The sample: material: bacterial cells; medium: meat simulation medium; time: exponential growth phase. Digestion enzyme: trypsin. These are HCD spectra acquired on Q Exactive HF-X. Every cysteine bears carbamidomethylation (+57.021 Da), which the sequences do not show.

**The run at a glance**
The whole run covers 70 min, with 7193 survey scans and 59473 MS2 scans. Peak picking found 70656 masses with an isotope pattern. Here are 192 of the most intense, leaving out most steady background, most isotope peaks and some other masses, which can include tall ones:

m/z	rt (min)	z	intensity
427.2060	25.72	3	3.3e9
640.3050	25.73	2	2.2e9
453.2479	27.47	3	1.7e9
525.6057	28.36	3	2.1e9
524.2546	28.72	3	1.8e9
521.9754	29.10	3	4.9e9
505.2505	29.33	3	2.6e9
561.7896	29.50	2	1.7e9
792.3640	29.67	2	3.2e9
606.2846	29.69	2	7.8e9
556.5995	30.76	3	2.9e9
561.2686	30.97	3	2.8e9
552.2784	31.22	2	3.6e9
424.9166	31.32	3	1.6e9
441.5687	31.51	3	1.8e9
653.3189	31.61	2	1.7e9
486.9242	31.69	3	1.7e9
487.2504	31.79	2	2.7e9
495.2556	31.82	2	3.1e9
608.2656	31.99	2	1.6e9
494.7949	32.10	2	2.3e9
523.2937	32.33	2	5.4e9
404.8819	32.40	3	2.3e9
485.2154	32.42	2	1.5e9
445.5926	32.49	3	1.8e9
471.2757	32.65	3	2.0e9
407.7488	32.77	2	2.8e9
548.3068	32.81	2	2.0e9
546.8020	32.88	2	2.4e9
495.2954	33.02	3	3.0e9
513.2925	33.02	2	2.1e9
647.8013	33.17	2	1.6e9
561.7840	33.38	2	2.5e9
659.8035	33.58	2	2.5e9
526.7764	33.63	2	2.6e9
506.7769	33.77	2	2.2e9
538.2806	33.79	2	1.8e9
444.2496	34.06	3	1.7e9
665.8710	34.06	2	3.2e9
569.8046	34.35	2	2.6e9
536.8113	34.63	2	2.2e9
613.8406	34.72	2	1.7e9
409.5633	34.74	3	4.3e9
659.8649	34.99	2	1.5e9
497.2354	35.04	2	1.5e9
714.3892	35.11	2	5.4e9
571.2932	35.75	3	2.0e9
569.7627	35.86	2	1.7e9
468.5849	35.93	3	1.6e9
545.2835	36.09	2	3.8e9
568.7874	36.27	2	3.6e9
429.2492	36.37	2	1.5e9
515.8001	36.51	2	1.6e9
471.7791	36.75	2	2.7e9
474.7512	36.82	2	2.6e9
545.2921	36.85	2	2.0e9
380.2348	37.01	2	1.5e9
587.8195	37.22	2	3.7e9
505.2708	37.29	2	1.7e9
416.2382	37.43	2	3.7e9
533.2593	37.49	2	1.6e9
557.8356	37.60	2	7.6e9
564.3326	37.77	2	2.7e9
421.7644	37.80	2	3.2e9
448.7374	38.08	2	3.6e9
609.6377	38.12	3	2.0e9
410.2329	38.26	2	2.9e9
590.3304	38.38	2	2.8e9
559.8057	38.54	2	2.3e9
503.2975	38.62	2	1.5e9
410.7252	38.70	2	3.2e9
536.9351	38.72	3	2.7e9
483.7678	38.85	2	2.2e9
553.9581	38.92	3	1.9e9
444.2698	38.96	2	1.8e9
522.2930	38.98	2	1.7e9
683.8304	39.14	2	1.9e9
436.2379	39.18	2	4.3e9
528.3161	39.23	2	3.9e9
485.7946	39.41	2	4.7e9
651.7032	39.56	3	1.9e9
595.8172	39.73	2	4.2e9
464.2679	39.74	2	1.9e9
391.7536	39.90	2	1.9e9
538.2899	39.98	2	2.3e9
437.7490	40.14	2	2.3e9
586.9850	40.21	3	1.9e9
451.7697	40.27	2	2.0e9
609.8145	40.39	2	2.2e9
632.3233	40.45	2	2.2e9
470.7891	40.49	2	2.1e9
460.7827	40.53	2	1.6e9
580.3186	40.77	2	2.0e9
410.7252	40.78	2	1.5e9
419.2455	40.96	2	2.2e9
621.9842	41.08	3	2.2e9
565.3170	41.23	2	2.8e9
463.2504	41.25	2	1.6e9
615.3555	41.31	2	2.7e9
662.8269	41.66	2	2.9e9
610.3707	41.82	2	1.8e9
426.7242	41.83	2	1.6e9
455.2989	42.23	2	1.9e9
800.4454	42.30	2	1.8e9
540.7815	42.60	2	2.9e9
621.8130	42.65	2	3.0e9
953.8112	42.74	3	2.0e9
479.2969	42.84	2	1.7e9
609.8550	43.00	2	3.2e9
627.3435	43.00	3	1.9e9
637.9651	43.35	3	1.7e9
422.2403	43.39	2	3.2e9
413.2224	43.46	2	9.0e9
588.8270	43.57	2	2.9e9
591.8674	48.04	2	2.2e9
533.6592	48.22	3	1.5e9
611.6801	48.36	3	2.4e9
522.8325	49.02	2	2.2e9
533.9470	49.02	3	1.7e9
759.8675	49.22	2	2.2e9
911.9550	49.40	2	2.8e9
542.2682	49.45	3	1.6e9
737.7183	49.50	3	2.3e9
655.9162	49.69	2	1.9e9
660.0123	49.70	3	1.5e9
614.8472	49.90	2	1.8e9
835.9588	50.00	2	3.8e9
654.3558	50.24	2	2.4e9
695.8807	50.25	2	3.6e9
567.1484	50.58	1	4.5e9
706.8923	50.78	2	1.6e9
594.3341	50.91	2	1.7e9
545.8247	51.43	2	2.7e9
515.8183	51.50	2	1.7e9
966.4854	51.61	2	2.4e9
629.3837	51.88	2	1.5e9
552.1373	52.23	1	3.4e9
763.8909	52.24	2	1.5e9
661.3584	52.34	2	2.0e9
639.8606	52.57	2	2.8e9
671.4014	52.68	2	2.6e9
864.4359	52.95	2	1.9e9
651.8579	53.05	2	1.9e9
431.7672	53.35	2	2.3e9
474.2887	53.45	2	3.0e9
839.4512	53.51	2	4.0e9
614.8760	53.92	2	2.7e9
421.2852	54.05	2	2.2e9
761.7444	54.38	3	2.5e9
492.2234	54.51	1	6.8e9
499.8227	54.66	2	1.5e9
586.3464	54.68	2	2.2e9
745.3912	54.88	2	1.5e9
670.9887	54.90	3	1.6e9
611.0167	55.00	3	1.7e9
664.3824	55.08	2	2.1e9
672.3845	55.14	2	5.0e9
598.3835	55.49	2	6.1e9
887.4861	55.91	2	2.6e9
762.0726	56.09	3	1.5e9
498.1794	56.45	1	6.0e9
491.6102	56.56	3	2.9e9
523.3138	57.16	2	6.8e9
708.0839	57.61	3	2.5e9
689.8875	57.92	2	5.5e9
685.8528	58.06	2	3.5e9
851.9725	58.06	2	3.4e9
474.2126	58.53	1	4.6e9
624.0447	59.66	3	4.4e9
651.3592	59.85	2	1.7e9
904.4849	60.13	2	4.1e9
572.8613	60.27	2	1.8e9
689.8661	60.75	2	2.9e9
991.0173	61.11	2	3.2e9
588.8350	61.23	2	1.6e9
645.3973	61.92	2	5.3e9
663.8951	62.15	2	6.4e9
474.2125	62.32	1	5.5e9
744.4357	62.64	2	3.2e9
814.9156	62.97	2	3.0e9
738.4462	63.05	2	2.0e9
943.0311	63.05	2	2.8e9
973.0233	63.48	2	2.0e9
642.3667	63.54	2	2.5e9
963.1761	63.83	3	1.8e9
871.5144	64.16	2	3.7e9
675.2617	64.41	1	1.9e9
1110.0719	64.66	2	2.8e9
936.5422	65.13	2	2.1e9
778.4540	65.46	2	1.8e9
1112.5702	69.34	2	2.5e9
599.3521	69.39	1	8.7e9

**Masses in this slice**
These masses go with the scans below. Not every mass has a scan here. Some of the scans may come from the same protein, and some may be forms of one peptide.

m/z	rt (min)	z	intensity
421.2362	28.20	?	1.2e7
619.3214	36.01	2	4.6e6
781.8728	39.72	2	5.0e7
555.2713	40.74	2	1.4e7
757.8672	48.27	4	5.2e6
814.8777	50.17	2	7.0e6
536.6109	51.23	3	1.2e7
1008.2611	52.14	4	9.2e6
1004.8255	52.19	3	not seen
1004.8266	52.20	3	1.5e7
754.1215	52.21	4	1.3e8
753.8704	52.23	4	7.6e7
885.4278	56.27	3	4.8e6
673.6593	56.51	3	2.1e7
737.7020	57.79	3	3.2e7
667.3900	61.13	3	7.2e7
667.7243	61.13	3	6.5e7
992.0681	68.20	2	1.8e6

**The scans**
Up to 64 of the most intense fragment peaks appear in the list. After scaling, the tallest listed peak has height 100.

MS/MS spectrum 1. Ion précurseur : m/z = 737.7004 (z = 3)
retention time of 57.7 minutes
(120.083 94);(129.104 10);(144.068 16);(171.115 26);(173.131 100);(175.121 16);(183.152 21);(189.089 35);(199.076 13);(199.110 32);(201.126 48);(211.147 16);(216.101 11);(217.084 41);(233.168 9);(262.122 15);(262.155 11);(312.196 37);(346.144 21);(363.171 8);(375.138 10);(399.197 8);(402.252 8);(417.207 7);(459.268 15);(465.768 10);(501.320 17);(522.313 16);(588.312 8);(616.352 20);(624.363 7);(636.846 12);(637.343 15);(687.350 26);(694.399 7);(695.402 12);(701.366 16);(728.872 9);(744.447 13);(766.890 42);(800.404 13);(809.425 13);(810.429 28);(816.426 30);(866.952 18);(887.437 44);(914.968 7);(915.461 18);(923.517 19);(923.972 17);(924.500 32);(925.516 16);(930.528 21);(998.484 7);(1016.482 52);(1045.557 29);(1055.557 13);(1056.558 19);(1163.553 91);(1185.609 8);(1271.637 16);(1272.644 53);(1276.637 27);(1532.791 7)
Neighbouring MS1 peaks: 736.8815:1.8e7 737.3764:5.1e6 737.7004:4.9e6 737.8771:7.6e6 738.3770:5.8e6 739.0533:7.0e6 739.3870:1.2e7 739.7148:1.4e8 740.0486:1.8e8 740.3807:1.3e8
Ranking: {"DTFNTVMENIDWKDVNIR isolated at M+1": "99%"}
Source protein: Adhesin domain-containing protein (CKN69_00425, A0A7Z8G5Q1)
Fragment assignments: 120.083: F immonium; 175.121: y1; 189.089: a2; 199.076: b2-H2O; 217.084: b2; 346.144: b3-H2O; 363.171: int. TFN; 375.138: int. MEN; 402.252: y3; 465.768: y7++; 501.320: y4; 616.352: y5; 636.846: y10++; 637.343: y10++ M+1; 701.366: y11++; 744.447: y6; 766.890: y12++; 816.426: y13++; 866.952: y14++; 914.968: y15-H2O++; 915.461: y15-NH3++; 923.972: y15++; 930.528: y7; 1045.557: y8

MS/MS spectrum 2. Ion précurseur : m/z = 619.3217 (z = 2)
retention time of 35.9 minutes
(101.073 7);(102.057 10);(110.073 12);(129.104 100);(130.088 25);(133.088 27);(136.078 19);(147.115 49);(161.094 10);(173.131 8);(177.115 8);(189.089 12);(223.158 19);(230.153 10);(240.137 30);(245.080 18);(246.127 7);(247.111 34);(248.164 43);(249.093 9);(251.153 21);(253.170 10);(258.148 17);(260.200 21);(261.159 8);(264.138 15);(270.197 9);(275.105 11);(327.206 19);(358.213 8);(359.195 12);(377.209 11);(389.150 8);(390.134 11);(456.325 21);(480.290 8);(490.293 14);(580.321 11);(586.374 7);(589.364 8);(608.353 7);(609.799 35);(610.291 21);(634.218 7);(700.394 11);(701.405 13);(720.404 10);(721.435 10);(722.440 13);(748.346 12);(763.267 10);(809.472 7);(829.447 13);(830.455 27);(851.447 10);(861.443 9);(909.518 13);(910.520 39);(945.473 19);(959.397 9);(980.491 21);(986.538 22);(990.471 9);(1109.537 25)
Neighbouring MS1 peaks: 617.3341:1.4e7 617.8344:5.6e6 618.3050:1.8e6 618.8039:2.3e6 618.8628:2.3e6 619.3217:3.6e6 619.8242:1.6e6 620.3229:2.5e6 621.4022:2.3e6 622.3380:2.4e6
Ranking: {"KEEMMVIETK": "99%"}
Source protein: Adhesin domain-containing protein (CKN69_00425, A0A7Z8G5Q1)
Fragment assignments: 102.057: E immonium; 129.104: y1-H2O; 130.088: y1-NH3; 147.115: y1; 230.153: a2; 240.137: b2-H2O; 248.164: y2; 258.148: b2; 359.195: a3; 377.209: y3; 490.293: y4; 589.364: y5; 720.404: y6; 748.346: b6; 851.447: y7; 980.491: y8; 990.471: b8; 1109.537: y9

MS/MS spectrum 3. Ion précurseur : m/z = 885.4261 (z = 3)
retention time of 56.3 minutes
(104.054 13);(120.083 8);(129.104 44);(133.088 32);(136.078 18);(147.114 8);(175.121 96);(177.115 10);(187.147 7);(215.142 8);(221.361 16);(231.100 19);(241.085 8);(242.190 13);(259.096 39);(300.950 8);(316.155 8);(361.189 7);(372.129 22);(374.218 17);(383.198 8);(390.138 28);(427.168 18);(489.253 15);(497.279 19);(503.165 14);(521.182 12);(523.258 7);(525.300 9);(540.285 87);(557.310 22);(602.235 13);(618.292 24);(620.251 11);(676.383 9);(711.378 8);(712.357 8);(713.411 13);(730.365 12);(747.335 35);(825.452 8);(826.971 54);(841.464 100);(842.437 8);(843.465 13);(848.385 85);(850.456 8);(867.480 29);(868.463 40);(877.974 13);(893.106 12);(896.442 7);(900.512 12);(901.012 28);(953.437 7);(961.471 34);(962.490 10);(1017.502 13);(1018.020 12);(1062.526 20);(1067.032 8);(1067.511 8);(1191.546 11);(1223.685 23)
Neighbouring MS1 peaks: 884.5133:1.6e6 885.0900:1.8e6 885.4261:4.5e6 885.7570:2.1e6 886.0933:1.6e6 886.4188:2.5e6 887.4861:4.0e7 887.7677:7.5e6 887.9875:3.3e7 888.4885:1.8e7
Ranking: {"EEMMVIETKEELETLTEEDQAR isolated at M+1": "99%"}
Source protein: Adhesin domain-containing protein (CKN69_00425, A0A7Z8G5Q1)
Fragment assignments: 104.054: M immonium; 175.121: y1; 231.100: a2; 241.085: b2-H2O; 259.096: b2; 372.129: b3-H2O; 374.218: y3; 390.138: b3; 489.253: y4; 503.165: b4-H2O; 521.182: b4; 602.235: b5-H2O; 618.292: y5; 620.251: b5; 747.335: y6; 848.385: y7; 896.442: y15++; 961.471: y8; 1017.502: y17++; 1062.526: y9

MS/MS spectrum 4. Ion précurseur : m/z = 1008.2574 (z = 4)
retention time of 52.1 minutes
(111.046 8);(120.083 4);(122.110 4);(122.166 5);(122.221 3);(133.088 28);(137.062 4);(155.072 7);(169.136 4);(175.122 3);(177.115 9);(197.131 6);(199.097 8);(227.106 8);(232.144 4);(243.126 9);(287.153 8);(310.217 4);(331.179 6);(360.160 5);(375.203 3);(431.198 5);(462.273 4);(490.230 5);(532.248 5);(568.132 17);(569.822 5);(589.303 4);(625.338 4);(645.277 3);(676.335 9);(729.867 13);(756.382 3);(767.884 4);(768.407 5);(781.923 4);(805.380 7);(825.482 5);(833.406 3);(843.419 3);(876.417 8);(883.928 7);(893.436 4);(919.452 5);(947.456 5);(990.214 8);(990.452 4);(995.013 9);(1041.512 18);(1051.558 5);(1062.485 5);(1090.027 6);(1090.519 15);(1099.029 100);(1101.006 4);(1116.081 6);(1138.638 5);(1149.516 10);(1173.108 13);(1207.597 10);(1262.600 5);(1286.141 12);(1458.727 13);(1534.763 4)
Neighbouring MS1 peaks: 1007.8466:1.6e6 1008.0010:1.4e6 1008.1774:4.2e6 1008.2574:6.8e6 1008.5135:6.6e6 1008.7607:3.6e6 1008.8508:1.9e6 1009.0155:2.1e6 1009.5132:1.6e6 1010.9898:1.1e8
Ranking: {"KDQSNVQKPIPPTEPEAEIENPEPVLSDAAESVEEGR isolated at M+1": "98%"}
Source protein: Adhesin domain-containing protein (CKN69_00425, A0A7Z8G5Q1)
Fragment assignments: 175.122: y1; 227.106: b2-NH3; 232.144: y2; 310.217: int. PVL; 490.230: y4; 569.822: b10++; 589.303: y5; 676.335: y6; 729.867: y14++; 781.923: b14++; 805.380: y7; 876.417: y8; 947.456: y9; 995.013: b18++; 1051.558: b19++; 1062.485: y10; 1116.081: b20++; 1138.638: b10; 1149.516: y11; 1173.108: b21++; 1262.600: y12; 1286.141: b23++; 1458.727: y14

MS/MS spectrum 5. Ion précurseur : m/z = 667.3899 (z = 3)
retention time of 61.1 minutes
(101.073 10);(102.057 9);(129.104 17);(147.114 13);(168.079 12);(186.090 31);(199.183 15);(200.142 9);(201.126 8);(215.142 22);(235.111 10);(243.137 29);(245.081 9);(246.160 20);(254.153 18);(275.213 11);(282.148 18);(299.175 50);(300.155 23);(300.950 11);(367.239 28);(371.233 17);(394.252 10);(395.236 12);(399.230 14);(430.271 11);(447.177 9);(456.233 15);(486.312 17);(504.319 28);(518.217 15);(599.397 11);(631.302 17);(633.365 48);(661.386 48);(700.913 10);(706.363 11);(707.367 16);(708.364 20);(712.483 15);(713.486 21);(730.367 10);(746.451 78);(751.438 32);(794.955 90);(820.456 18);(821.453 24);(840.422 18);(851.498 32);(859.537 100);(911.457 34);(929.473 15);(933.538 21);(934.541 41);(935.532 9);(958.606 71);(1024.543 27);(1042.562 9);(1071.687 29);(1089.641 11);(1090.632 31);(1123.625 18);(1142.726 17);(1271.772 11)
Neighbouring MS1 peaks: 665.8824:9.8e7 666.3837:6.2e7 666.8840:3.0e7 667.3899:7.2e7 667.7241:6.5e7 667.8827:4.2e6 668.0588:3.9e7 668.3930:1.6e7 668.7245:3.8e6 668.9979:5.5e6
Ranking: {"QGIISTEEALVLLESAAKK": "99%"}
Source protein: Adhesin domain-containing protein (CKN69_00425, A0A7Z8G5Q1)
Fragment assignments: 101.073: a1; 102.057: E immonium; 129.104: y1-H2O; 147.114: y1; 168.079: b2-H2O; 186.090: b2; 200.142: int. AK; 201.126: int. IS; 215.142: int. LE-CO; 243.137: int. LE; 275.213: y2; 282.148: b3-NH3; 299.175: b3; 371.233: int. GIIS; 394.252: b4-H2O; 395.236: b4-NH3; 430.271: y8++; 447.177: int. STEE; 486.312: y5-H2O; 504.319: y5; 633.365: y6; 661.386: precursor-H2O+++; 700.913: y13++; 746.451: y7; 751.438: y14++; 794.955: y15++; 840.422: b8-H2O; 851.498: y16++; 859.537: y8; 911.457: b9-H2O; 929.473: b9; 958.606: y9; 1024.543: b10-H2O; 1042.562: b10; 1071.687: y10; 1123.625: b11-H2O; 1142.726: y11; 1271.772: y12

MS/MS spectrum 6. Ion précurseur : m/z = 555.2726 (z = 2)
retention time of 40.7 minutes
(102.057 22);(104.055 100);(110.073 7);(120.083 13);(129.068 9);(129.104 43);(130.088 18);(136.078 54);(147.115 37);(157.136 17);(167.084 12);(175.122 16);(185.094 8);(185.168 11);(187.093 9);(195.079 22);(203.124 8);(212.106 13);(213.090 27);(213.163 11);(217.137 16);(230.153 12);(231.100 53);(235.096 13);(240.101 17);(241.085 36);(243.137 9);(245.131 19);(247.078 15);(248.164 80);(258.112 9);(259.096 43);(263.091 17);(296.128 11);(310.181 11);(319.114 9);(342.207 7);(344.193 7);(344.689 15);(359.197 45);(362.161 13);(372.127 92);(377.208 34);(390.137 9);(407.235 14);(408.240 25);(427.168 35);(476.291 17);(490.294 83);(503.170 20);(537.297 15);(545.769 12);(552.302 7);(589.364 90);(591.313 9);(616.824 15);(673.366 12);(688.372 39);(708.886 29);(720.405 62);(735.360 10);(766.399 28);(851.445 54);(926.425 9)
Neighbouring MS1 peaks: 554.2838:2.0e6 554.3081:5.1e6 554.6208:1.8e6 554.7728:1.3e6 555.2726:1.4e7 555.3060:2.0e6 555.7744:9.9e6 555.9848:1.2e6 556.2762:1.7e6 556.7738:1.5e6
Against scan 2, this peptide measures about 128.10 Da lighter. Shared peaks include scan 2's y1, y2, y3, y4, y5, y6 and y7.
Ranking: {"EEMMVIETK": "99%"}
Source protein: Adhesin domain-containing protein (CKN69_00425, A0A7Z8G5Q1)
Fragment assignments: 102.057: a1; 104.055: M immonium; 129.104: y1-H2O; 130.088: y1-NH3; 147.115: y1; 185.168: int. VI-CO; 213.163: int. VI; 230.153: y2-H2O; 231.100: a2; 235.096: int. MM-CO; 241.085: b2-H2O; 243.137: int. IE; 248.164: y2; 259.096: b2; 263.091: int. MM; 342.207: int. VIE; 359.197: y3-H2O; 362.161: int. MMV; 372.127: b3-H2O; 377.208: y3; 390.137: b3; 490.294: y4; 503.170: b4-H2O; 589.364: y5; 720.405: y6; 851.445: y7

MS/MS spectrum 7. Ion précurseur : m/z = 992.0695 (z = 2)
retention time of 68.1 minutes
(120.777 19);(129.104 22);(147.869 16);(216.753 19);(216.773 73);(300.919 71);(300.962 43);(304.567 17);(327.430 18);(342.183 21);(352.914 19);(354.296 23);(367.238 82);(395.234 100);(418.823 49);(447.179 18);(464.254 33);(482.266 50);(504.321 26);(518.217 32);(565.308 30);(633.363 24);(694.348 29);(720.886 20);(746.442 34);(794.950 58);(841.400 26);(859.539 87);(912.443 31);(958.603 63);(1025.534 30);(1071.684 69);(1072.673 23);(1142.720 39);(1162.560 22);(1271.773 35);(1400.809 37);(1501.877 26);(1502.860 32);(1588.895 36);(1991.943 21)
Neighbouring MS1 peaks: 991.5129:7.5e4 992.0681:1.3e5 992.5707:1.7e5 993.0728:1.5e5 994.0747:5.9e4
Compared with scan 5, this peptide measures about 17.02 Da lighter. The peaks in common include that scan's y6, y7, y8, y9, y10, y11, y12 and y15++. Moved by the same mass: that scan's b9 to 912.443, b10 to 1025.534.
Ranking: {"[-17.0265]-QGIISTEEALVLLESAAKK": "99%"}
Source protein: Adhesin domain-containing protein (CKN69_00425, A0A7Z8G5Q1)
Fragment assignments: 129.104: y1-H2O; 367.238: a4; 395.234: b4; 447.179: int. STEE; 464.254: b5-H2O; 482.266: b5; 504.321: y5; 565.308: b6-H2O; 633.363: y6; 694.348: b7-H2O; 746.442: y7; 794.950: y15++; 841.400: b8; 859.539: y8; 912.443: b9; 958.603: y9; 1025.534: b10; 1071.684: y10; 1142.720: y11; 1271.773: y12; 1400.809: y13; 1501.877: y14; 1588.895: y15

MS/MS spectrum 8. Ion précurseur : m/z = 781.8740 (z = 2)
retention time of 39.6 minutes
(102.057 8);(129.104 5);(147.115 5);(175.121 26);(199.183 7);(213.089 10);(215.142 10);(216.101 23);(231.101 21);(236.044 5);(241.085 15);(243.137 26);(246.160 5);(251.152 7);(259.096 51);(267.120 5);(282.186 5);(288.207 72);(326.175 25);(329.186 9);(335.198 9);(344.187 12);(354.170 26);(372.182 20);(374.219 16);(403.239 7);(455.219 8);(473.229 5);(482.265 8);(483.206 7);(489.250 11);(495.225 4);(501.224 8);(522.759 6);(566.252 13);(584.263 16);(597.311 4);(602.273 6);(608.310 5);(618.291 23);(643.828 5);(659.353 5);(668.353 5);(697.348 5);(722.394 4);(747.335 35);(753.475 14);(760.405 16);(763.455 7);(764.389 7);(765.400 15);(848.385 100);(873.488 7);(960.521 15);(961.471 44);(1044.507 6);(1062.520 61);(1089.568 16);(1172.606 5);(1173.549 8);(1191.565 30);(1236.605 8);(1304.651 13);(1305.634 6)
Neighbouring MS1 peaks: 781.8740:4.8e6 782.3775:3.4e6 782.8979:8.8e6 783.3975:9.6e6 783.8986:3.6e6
Ranking: {"EELETLTEEDQAR": "99%"}
Source protein: Adhesin domain-containing protein (CKN69_00425, A0A7Z8G5Q1)
Fragment assignments: 102.057: a1; 175.121: y1; 215.142: int. TL; 231.101: a2; 241.085: b2-H2O; 243.137: int. EL; 246.160: y2; 259.096: b2; 344.187: a3; 354.170: b3-H2O; 372.182: b3; 374.219: y3; 473.229: a4; 489.250: y4; 501.224: b4; 522.759: y9-H2O++; 584.263: b5-H2O; 602.273: b5; 618.291: y5; 643.828: y11-H2O++; 697.348: b6-H2O; 747.335: y6; 848.385: y7; 961.471: y8; 1044.507: y9-H2O; 1062.520: y9; 1173.549: y10-H2O; 1191.565: y10; 1304.651: y11

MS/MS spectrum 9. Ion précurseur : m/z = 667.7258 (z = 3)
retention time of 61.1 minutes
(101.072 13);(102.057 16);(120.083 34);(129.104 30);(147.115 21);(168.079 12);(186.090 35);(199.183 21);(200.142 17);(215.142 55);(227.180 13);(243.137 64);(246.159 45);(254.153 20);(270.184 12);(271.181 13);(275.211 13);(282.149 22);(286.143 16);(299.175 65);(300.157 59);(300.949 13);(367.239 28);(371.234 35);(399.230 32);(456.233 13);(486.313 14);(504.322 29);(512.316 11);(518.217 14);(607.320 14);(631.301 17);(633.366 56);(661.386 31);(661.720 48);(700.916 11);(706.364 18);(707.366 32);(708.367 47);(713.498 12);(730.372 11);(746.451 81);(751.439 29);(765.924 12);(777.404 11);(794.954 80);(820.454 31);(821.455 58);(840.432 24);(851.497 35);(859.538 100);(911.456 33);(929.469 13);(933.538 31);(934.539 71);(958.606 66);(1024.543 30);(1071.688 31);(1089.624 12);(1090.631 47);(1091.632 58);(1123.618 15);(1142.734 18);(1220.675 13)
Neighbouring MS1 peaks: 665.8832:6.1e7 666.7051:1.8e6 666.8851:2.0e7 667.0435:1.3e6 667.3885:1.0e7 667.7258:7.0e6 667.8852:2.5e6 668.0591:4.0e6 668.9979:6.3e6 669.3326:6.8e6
Ranking: {"QGIISTEEALVLLESAAKK isolated at M+1": "99%"}
Source protein: Adhesin domain-containing protein (CKN69_00425, A0A7Z8G5Q1)
Fragment assignments: 101.072: a1; 102.057: E immonium; 129.104: y1-H2O; 147.115: y1; 168.079: b2-H2O; 186.090: b2; 199.183: int. II-CO; 200.142: int. AK; 215.142: int. LE-CO; 227.180: int. II; 243.137: int. LE; 271.181: a3; 275.211: y2; 282.149: b3-NH3; 299.175: b3; 371.234: int. GIIS; 486.313: y5-H2O; 504.322: y5; 633.366: y6; 661.386: precursor-H2O+++; 661.720: precursor-NH3+++; 700.916: y13++; 746.451: y7; 751.439: y14++; 794.954: y15++; 851.497: y16++; 859.538: y8; 911.456: b9-H2O; 929.469: b9; 958.606: y9; 1024.543: b10-H2O; 1071.688: y10; 1123.618: b11-H2O; 1142.734: y11

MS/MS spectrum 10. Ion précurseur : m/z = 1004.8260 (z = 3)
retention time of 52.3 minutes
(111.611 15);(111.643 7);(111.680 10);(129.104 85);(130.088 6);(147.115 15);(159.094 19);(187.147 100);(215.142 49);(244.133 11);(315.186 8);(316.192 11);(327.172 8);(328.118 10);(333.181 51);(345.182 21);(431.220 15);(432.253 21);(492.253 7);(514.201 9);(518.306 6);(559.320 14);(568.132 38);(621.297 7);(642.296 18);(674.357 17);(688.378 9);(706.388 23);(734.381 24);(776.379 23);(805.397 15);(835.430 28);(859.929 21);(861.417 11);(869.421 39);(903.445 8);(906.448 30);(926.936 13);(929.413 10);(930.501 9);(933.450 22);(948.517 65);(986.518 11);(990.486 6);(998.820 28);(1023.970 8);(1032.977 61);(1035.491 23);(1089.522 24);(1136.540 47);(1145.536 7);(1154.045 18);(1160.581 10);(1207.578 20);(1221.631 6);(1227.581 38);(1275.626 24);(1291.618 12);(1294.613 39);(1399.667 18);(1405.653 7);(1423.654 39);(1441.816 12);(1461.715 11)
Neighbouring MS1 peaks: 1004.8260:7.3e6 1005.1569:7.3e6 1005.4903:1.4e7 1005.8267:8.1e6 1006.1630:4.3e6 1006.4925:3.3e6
Ranking: {"TITDKFELPDDWKESATETMNQVGEK": "99%"}
Source protein: Adhesin domain-containing protein (CKN69_00425, A0A7Z8G5Q1)
Fragment assignments: 129.104: y1-H2O; 130.088: y1-NH3; 147.115: y1; 159.094: W immonium; 187.147: a2; 215.142: b2; 244.133: int. DK; 315.186: int. WK; 316.192: b3; 328.118: int. PDD; 333.181: y3; 345.182: b6-NH3++; 431.220: b4; 432.253: y4; 492.253: int. TDKF; 514.201: int. PDDW; 518.306: int. KFEL; 559.320: b5; 642.296: int. PDDWK; 674.357: y6; 688.378: b6-H2O; 706.388: b6; 776.379: y14++; 805.397: y7; 835.430: b7; 859.929: b14++; 869.421: y15++; 903.445: b15++; 906.448: y8; 926.936: y16++; 930.501: b8-H2O; 933.450: y24+++; 948.517: b8; 998.820: precursor-H2O+++; 1023.970: y18-H2O++; 1032.977: y18++; 1035.491: y9; 1089.522: y19++; 1136.540: y10; 1145.536: y20-NH3++; 1154.045: y20++; 1207.578: y11; 1227.581: y21++; 1275.626: b11; 1291.618: y22++; 1294.613: y12; 1399.667: y24++; 1405.653: y13-H2O; 1423.654: y13; 1461.715: b12

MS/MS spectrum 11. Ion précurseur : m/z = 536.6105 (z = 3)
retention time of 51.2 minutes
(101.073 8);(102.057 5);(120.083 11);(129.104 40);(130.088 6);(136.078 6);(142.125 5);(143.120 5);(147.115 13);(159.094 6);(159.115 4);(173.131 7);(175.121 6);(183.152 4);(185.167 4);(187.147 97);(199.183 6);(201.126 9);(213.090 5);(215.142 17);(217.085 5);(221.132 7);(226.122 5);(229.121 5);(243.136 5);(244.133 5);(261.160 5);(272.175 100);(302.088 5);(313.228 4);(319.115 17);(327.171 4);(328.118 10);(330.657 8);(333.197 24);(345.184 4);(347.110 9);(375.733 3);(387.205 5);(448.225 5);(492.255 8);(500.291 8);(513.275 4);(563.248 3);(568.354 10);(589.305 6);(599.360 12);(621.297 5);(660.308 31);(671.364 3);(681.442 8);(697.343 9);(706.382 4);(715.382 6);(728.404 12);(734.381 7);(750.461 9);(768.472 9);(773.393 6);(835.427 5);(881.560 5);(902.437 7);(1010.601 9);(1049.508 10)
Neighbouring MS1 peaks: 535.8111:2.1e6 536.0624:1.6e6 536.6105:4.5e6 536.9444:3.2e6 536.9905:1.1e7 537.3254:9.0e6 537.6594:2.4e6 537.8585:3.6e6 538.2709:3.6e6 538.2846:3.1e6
Compared with scan 10, the neutral mass is about 1404.65 Da lighter. Shared peaks include scan 10's b2, b6, b7 and y1. Shifted by that mass, divided by the ion's charge: scan 10's y18++ to 330.657 (y5++ here), y22++ to 589.305 (y9++ here), y24++ to 697.343 (y11++ here).
Ranking: {"TITDKFELPDDWK": "99%"}
Source protein: Adhesin domain-containing protein (CKN69_00425, A0A7Z8G5Q1)
Fragment assignments: 102.057: E immonium; 120.083: F immonium; 129.104: y1-H2O; 130.088: y1-NH3; 147.115: y1; 159.094: W immonium; 187.147: a2; 215.142: b2; 328.118: int. PDD; 330.657: y5++; 333.197: y2; 345.184: b6-NH3++; 448.225: y3; 492.255: int. TDKF; 563.248: y4; 589.305: y9++; 660.308: y5; 697.343: y11++; 706.382: b6; 773.393: y6; 835.427: b7; 902.437: y7; 1049.508: y8
Probable second peptide in the scan: KLAPTGISLEVIDPR/3 at m/z 536.99, with 175.121: y1; 272.175: y2; 313.228: b3; 387.205: y3; 500.291: y4; 568.354: b6; 599.360: y5; 681.442: b7; 728.404: y6; 768.472: b8; 881.560: b9; 1010.601: b10

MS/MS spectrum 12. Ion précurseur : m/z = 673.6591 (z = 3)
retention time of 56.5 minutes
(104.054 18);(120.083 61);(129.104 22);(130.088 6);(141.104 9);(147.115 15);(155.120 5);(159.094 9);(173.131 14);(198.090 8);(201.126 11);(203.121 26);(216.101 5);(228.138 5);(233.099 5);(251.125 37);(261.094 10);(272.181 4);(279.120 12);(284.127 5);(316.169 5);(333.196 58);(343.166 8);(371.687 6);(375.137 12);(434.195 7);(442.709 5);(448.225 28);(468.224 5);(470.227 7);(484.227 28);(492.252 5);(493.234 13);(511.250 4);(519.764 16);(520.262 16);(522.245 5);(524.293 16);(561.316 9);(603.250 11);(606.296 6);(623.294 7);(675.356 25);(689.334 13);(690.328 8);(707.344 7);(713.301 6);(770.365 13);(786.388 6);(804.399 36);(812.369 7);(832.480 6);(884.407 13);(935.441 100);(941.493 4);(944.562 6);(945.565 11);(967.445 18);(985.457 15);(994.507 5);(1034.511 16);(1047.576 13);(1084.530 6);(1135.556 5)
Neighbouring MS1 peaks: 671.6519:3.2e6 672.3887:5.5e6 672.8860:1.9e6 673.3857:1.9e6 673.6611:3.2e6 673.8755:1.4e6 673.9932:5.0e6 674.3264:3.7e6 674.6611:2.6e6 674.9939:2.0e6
Ranking: {"FMKDTFNTVMENIDWK": "99%"}
Source protein: Adhesin domain-containing protein (CKN69_00425, A0A7Z8G5Q1)
Fragment assignments: 104.054: M immonium; 120.083: F immonium; 129.104: y1-H2O; 130.088: y1-NH3; 147.115: y1; 159.094: W immonium; 173.131: int. TV-CO; 201.126: int. TV; 216.101: y3-NH3++; 228.138: int. NI; 233.099: int. ME-CO; 251.125: a2; 261.094: int. ME; 279.120: b2; 316.169: y2-NH3; 333.196: y2; 343.166: int. NID; 375.137: int. MEN; 434.195: b7-NH3++; 442.709: b7++; 448.225: y3; 468.224: y7++; 484.227: b8-H2O++; 492.252: int. KDTF; 493.234: b8++; 522.245: b4; 561.316: y4; 623.294: b5; 675.356: y5; 690.328: y11-NH3++; 770.365: b6; 786.388: y6-H2O; 804.399: y6; 884.407: b7; 935.441: y7; 967.445: b8-H2O; 985.457: b8; 1034.511: y8; 1084.530: b9; 1135.556: y9

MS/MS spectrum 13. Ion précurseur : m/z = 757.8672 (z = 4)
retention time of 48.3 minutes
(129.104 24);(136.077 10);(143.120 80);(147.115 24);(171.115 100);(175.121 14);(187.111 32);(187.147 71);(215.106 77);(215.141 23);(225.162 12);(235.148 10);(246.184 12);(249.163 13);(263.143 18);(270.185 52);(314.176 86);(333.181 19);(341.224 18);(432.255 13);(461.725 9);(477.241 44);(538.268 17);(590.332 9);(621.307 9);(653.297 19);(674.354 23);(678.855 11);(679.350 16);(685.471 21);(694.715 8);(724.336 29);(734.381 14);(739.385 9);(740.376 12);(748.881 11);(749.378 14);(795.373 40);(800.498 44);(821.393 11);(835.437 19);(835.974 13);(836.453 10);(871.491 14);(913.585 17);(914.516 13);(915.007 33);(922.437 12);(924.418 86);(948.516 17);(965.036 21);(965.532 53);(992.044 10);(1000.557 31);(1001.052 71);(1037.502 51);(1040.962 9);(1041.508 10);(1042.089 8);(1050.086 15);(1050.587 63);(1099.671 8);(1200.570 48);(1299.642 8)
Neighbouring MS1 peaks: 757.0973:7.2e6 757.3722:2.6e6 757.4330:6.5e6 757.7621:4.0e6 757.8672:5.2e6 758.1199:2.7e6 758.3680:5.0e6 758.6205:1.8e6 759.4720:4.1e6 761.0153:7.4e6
Against scan 10, the neutral mass is about 15.98 Da heavier. Recurring here: that scan's b2, b7, b8, y1, y3, y4 and y6. Moved by the same mass, divided by the ion's charge: that scan's y7 to 821.393, y8 to 922.437, y18++ to 1040.962.
Ranking: {"TITDKFELPDDWKESATETM[+15.9949]NQVGEK": "90%"}
Source protein: Adhesin domain-containing protein (CKN69_00425, A0A7Z8G5Q1)
Fragment assignments: 129.104: y1-H2O; 147.115: y1; 187.147: a2; 215.141: b2; 333.181: y3; 432.255: y4; 461.725: y8++; 674.354: y6; 821.393: y7; 835.437: b7; 922.437: y8; 948.516: b8; 1040.962: y18++
Probable second peptide in the scan: DVVYIEAADAYER/2 at m/z 757.37, with 175.121: y1; 215.106: b2; 314.176: b3; 477.241: b4; 538.268: y4; 653.297: y5; 724.336: y6; 795.373: y7; 924.418: y8; 1037.502: y9; 1200.570: y10; 1299.642: y11

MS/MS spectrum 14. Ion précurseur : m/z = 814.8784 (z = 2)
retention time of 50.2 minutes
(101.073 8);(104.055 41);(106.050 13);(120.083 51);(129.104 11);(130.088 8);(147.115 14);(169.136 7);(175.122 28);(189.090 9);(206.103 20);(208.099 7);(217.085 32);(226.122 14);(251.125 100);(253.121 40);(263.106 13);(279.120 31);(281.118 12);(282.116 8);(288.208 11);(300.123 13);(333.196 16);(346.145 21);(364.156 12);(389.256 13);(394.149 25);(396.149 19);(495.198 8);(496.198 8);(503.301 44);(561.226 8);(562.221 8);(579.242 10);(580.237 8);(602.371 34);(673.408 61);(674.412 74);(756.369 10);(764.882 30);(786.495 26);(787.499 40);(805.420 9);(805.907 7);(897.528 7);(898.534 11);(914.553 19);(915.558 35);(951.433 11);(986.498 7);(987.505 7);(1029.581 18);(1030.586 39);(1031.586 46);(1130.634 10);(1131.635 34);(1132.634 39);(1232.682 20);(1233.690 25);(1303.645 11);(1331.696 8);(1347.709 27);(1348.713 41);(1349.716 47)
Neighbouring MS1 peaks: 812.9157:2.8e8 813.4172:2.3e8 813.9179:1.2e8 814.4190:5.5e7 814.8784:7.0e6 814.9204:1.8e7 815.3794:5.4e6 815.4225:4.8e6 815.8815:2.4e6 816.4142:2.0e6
Ranking: {"DTFNTVM[+15.9949]ENIDWK": "99%"}
Source protein: Adhesin domain-containing protein (CKN69_00425, A0A7Z8G5Q1)
Fragment assignments: 104.055: M immonium; 120.083: F immonium; 129.104: y1-H2O; 130.088: y1-NH3; 147.115: y1; 189.090: a2; 217.085: b2; 333.196: y2; 346.145: b3-H2O; 364.156: b3; 562.221: b5-NH3; 579.242: b5; 951.433: y7

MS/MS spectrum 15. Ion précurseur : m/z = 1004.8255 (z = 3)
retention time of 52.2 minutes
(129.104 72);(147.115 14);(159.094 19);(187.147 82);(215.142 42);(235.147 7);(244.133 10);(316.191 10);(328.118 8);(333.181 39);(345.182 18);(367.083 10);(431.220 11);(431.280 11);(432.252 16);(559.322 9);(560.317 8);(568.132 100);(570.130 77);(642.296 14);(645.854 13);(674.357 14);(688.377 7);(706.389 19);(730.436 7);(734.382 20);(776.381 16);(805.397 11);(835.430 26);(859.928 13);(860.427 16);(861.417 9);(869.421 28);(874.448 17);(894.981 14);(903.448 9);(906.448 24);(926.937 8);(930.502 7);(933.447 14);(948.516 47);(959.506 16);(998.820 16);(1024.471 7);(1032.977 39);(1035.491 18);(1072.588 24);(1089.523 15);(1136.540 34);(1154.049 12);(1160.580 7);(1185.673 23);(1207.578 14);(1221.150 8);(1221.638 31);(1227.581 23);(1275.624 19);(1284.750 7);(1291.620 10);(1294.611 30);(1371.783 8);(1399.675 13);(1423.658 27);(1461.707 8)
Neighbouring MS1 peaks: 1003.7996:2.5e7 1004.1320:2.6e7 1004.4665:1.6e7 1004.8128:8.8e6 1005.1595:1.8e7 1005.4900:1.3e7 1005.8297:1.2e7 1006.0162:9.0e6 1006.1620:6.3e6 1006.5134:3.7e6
Same precursor as scan 10 and at about the same time. The peaks in common include that scan's y16++, y18++, y19++, y20++, y21++, y22++, y24++ and y24+++.
Ranking: {"TITDKFELPDDWKESATETMNQVGEK": "99%"}
Source protein: Adhesin domain-containing protein (CKN69_00425, A0A7Z8G5Q1)
Fragment assignments: 129.104: y1-H2O; 147.115: y1; 159.094: W immonium; 187.147: a2; 215.142: b2; 244.133: int. DK; 316.191: b3; 328.118: int. PDD; 333.181: y3; 345.182: b6-NH3++; 431.220: b4; 432.252: y4; 559.322: b5; 560.317: y5; 642.296: int. PDDWK; 674.357: y6; 688.377: b6-H2O; 706.389: b6; 776.381: y14++; 805.397: y7; 835.430: b7; 859.928: b14++; 860.427: b14++ M+1; 869.421: y15++; 903.448: b15++; 906.448: y8; 926.937: y16++; 930.502: b8-H2O; 933.447: y24+++; 948.516: b8; 998.820: precursor-H2O+++; 1024.471: y18-NH3++; 1032.977: y18++; 1035.491: y9; 1089.523: y19++; 1136.540: y10; 1154.049: y20++; 1207.578: y11; 1227.581: y21++; 1275.624: b11; 1291.620: y22++; 1294.611: y12; 1399.675: y24++; 1423.658: y13; 1461.707: b12

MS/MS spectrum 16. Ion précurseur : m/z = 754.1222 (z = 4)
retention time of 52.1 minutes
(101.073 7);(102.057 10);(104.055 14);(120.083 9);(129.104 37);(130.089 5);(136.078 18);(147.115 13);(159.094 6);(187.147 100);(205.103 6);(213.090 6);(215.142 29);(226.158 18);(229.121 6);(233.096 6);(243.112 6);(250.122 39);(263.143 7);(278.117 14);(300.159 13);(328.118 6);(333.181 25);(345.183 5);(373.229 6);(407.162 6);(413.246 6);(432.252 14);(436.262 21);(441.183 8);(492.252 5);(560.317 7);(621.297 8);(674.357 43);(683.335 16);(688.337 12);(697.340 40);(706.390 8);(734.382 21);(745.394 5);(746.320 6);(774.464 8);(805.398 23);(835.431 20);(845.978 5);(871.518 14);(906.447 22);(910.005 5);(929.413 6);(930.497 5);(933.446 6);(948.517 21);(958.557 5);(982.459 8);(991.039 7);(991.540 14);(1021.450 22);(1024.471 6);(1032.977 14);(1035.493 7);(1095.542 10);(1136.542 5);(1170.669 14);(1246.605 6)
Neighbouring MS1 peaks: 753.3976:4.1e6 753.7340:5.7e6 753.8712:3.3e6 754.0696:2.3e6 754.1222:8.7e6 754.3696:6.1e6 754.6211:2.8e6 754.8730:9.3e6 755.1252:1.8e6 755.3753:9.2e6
Ranking: {"TITDKFELPDDWKESATETMNQVGEK isolated at M+1": "90%"}
Source protein: Adhesin domain-containing protein (CKN69_00425, A0A7Z8G5Q1)
Fragment assignments: 101.073: Q immonium; 102.057: E immonium; 104.055: M immonium; 120.083: F immonium; 129.104: y1-H2O; 130.089: y1-NH3; 147.115: y1; 159.094: W immonium; 187.147: a2; 213.090: int. PD; 215.142: b2; 243.112: int. NQ; 328.118: int. PDD; 333.181: y3; 345.183: b6-NH3++; 432.252: y4; 492.252: int. TDKF; 560.317: y5; 674.357: y6; 706.390: b6; 805.398: y7; 835.431: b7; 906.447: y8; 933.446: y24+++; 948.517: b8; 1024.471: y18-NH3++; 1032.977: y18++; 1035.493: y9; 1136.542: y10

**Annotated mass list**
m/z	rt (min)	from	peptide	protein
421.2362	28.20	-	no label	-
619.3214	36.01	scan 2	KEEMMVIETK	Adhesin domain-containing protein (A0A7Z8G5Q1)
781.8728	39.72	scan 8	EELETLTEEDQAR	Adhesin domain-containing protein (A0A7Z8G5Q1)
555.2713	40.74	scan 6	EEMMVIETK	Adhesin domain-containing protein (A0A7Z8G5Q1)
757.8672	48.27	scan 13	TITDKFELPDDWKESATETM[+15.9949]NQVGEK	Adhesin domain-containing protein (A0A7Z8G5Q1)
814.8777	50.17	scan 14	DTFNTVM[+15.9949]ENIDWK	Adhesin domain-containing protein (A0A7Z8G5Q1)
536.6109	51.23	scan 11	TITDKFELPDDWK	Adhesin domain-containing protein (A0A7Z8G5Q1)
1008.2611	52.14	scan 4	KDQSNVQKPIPPTEPEAEIENPEPVLSDAAESVEEGR isolated at M+1	Adhesin domain-containing protein (A0A7Z8G5Q1)
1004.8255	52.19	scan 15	TITDKFELPDDWKESATETMNQVGEK	Adhesin domain-containing protein (A0A7Z8G5Q1)
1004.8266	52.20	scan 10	TITDKFELPDDWKESATETMNQVGEK	Adhesin domain-containing protein (A0A7Z8G5Q1)
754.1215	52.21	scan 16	TITDKFELPDDWKESATETMNQVGEK isolated at M+1	Adhesin domain-containing protein (A0A7Z8G5Q1)
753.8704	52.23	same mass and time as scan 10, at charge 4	TITDKFELPDDWKESATETMNQVGEK	Adhesin domain-containing protein (A0A7Z8G5Q1)
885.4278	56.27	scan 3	EEMMVIETKEELETLTEEDQAR isolated at M+1	Adhesin domain-containing protein (A0A7Z8G5Q1)
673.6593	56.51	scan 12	FMKDTFNTVMENIDWK	Adhesin domain-containing protein (A0A7Z8G5Q1)
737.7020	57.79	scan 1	DTFNTVMENIDWKDVNIR isolated at M+1	Adhesin domain-containing protein (A0A7Z8G5Q1)
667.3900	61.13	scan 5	QGIISTEEALVLLESAAKK	Adhesin domain-containing protein (A0A7Z8G5Q1)
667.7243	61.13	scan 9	QGIISTEEALVLLESAAKK isolated at M+1	Adhesin domain-containing protein (A0A7Z8G5Q1)
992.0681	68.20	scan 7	[-17.0265]-QGIISTEEALVLLESAAKK	Adhesin domain-containing protein (A0A7Z8G5Q1)

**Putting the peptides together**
- Scans 1, 2, 3, 4, 5, 6, 7, 8, 9, 10, 11, 12, 13, 14, 15 and 16: 11 peptides of Adhesin domain-containing protein (CKN69_00425, A0A7Z8G5Q1). These scans cover residues 13-31, 39-75, 125-147, 190-215 and 226-246 of its 523 residues.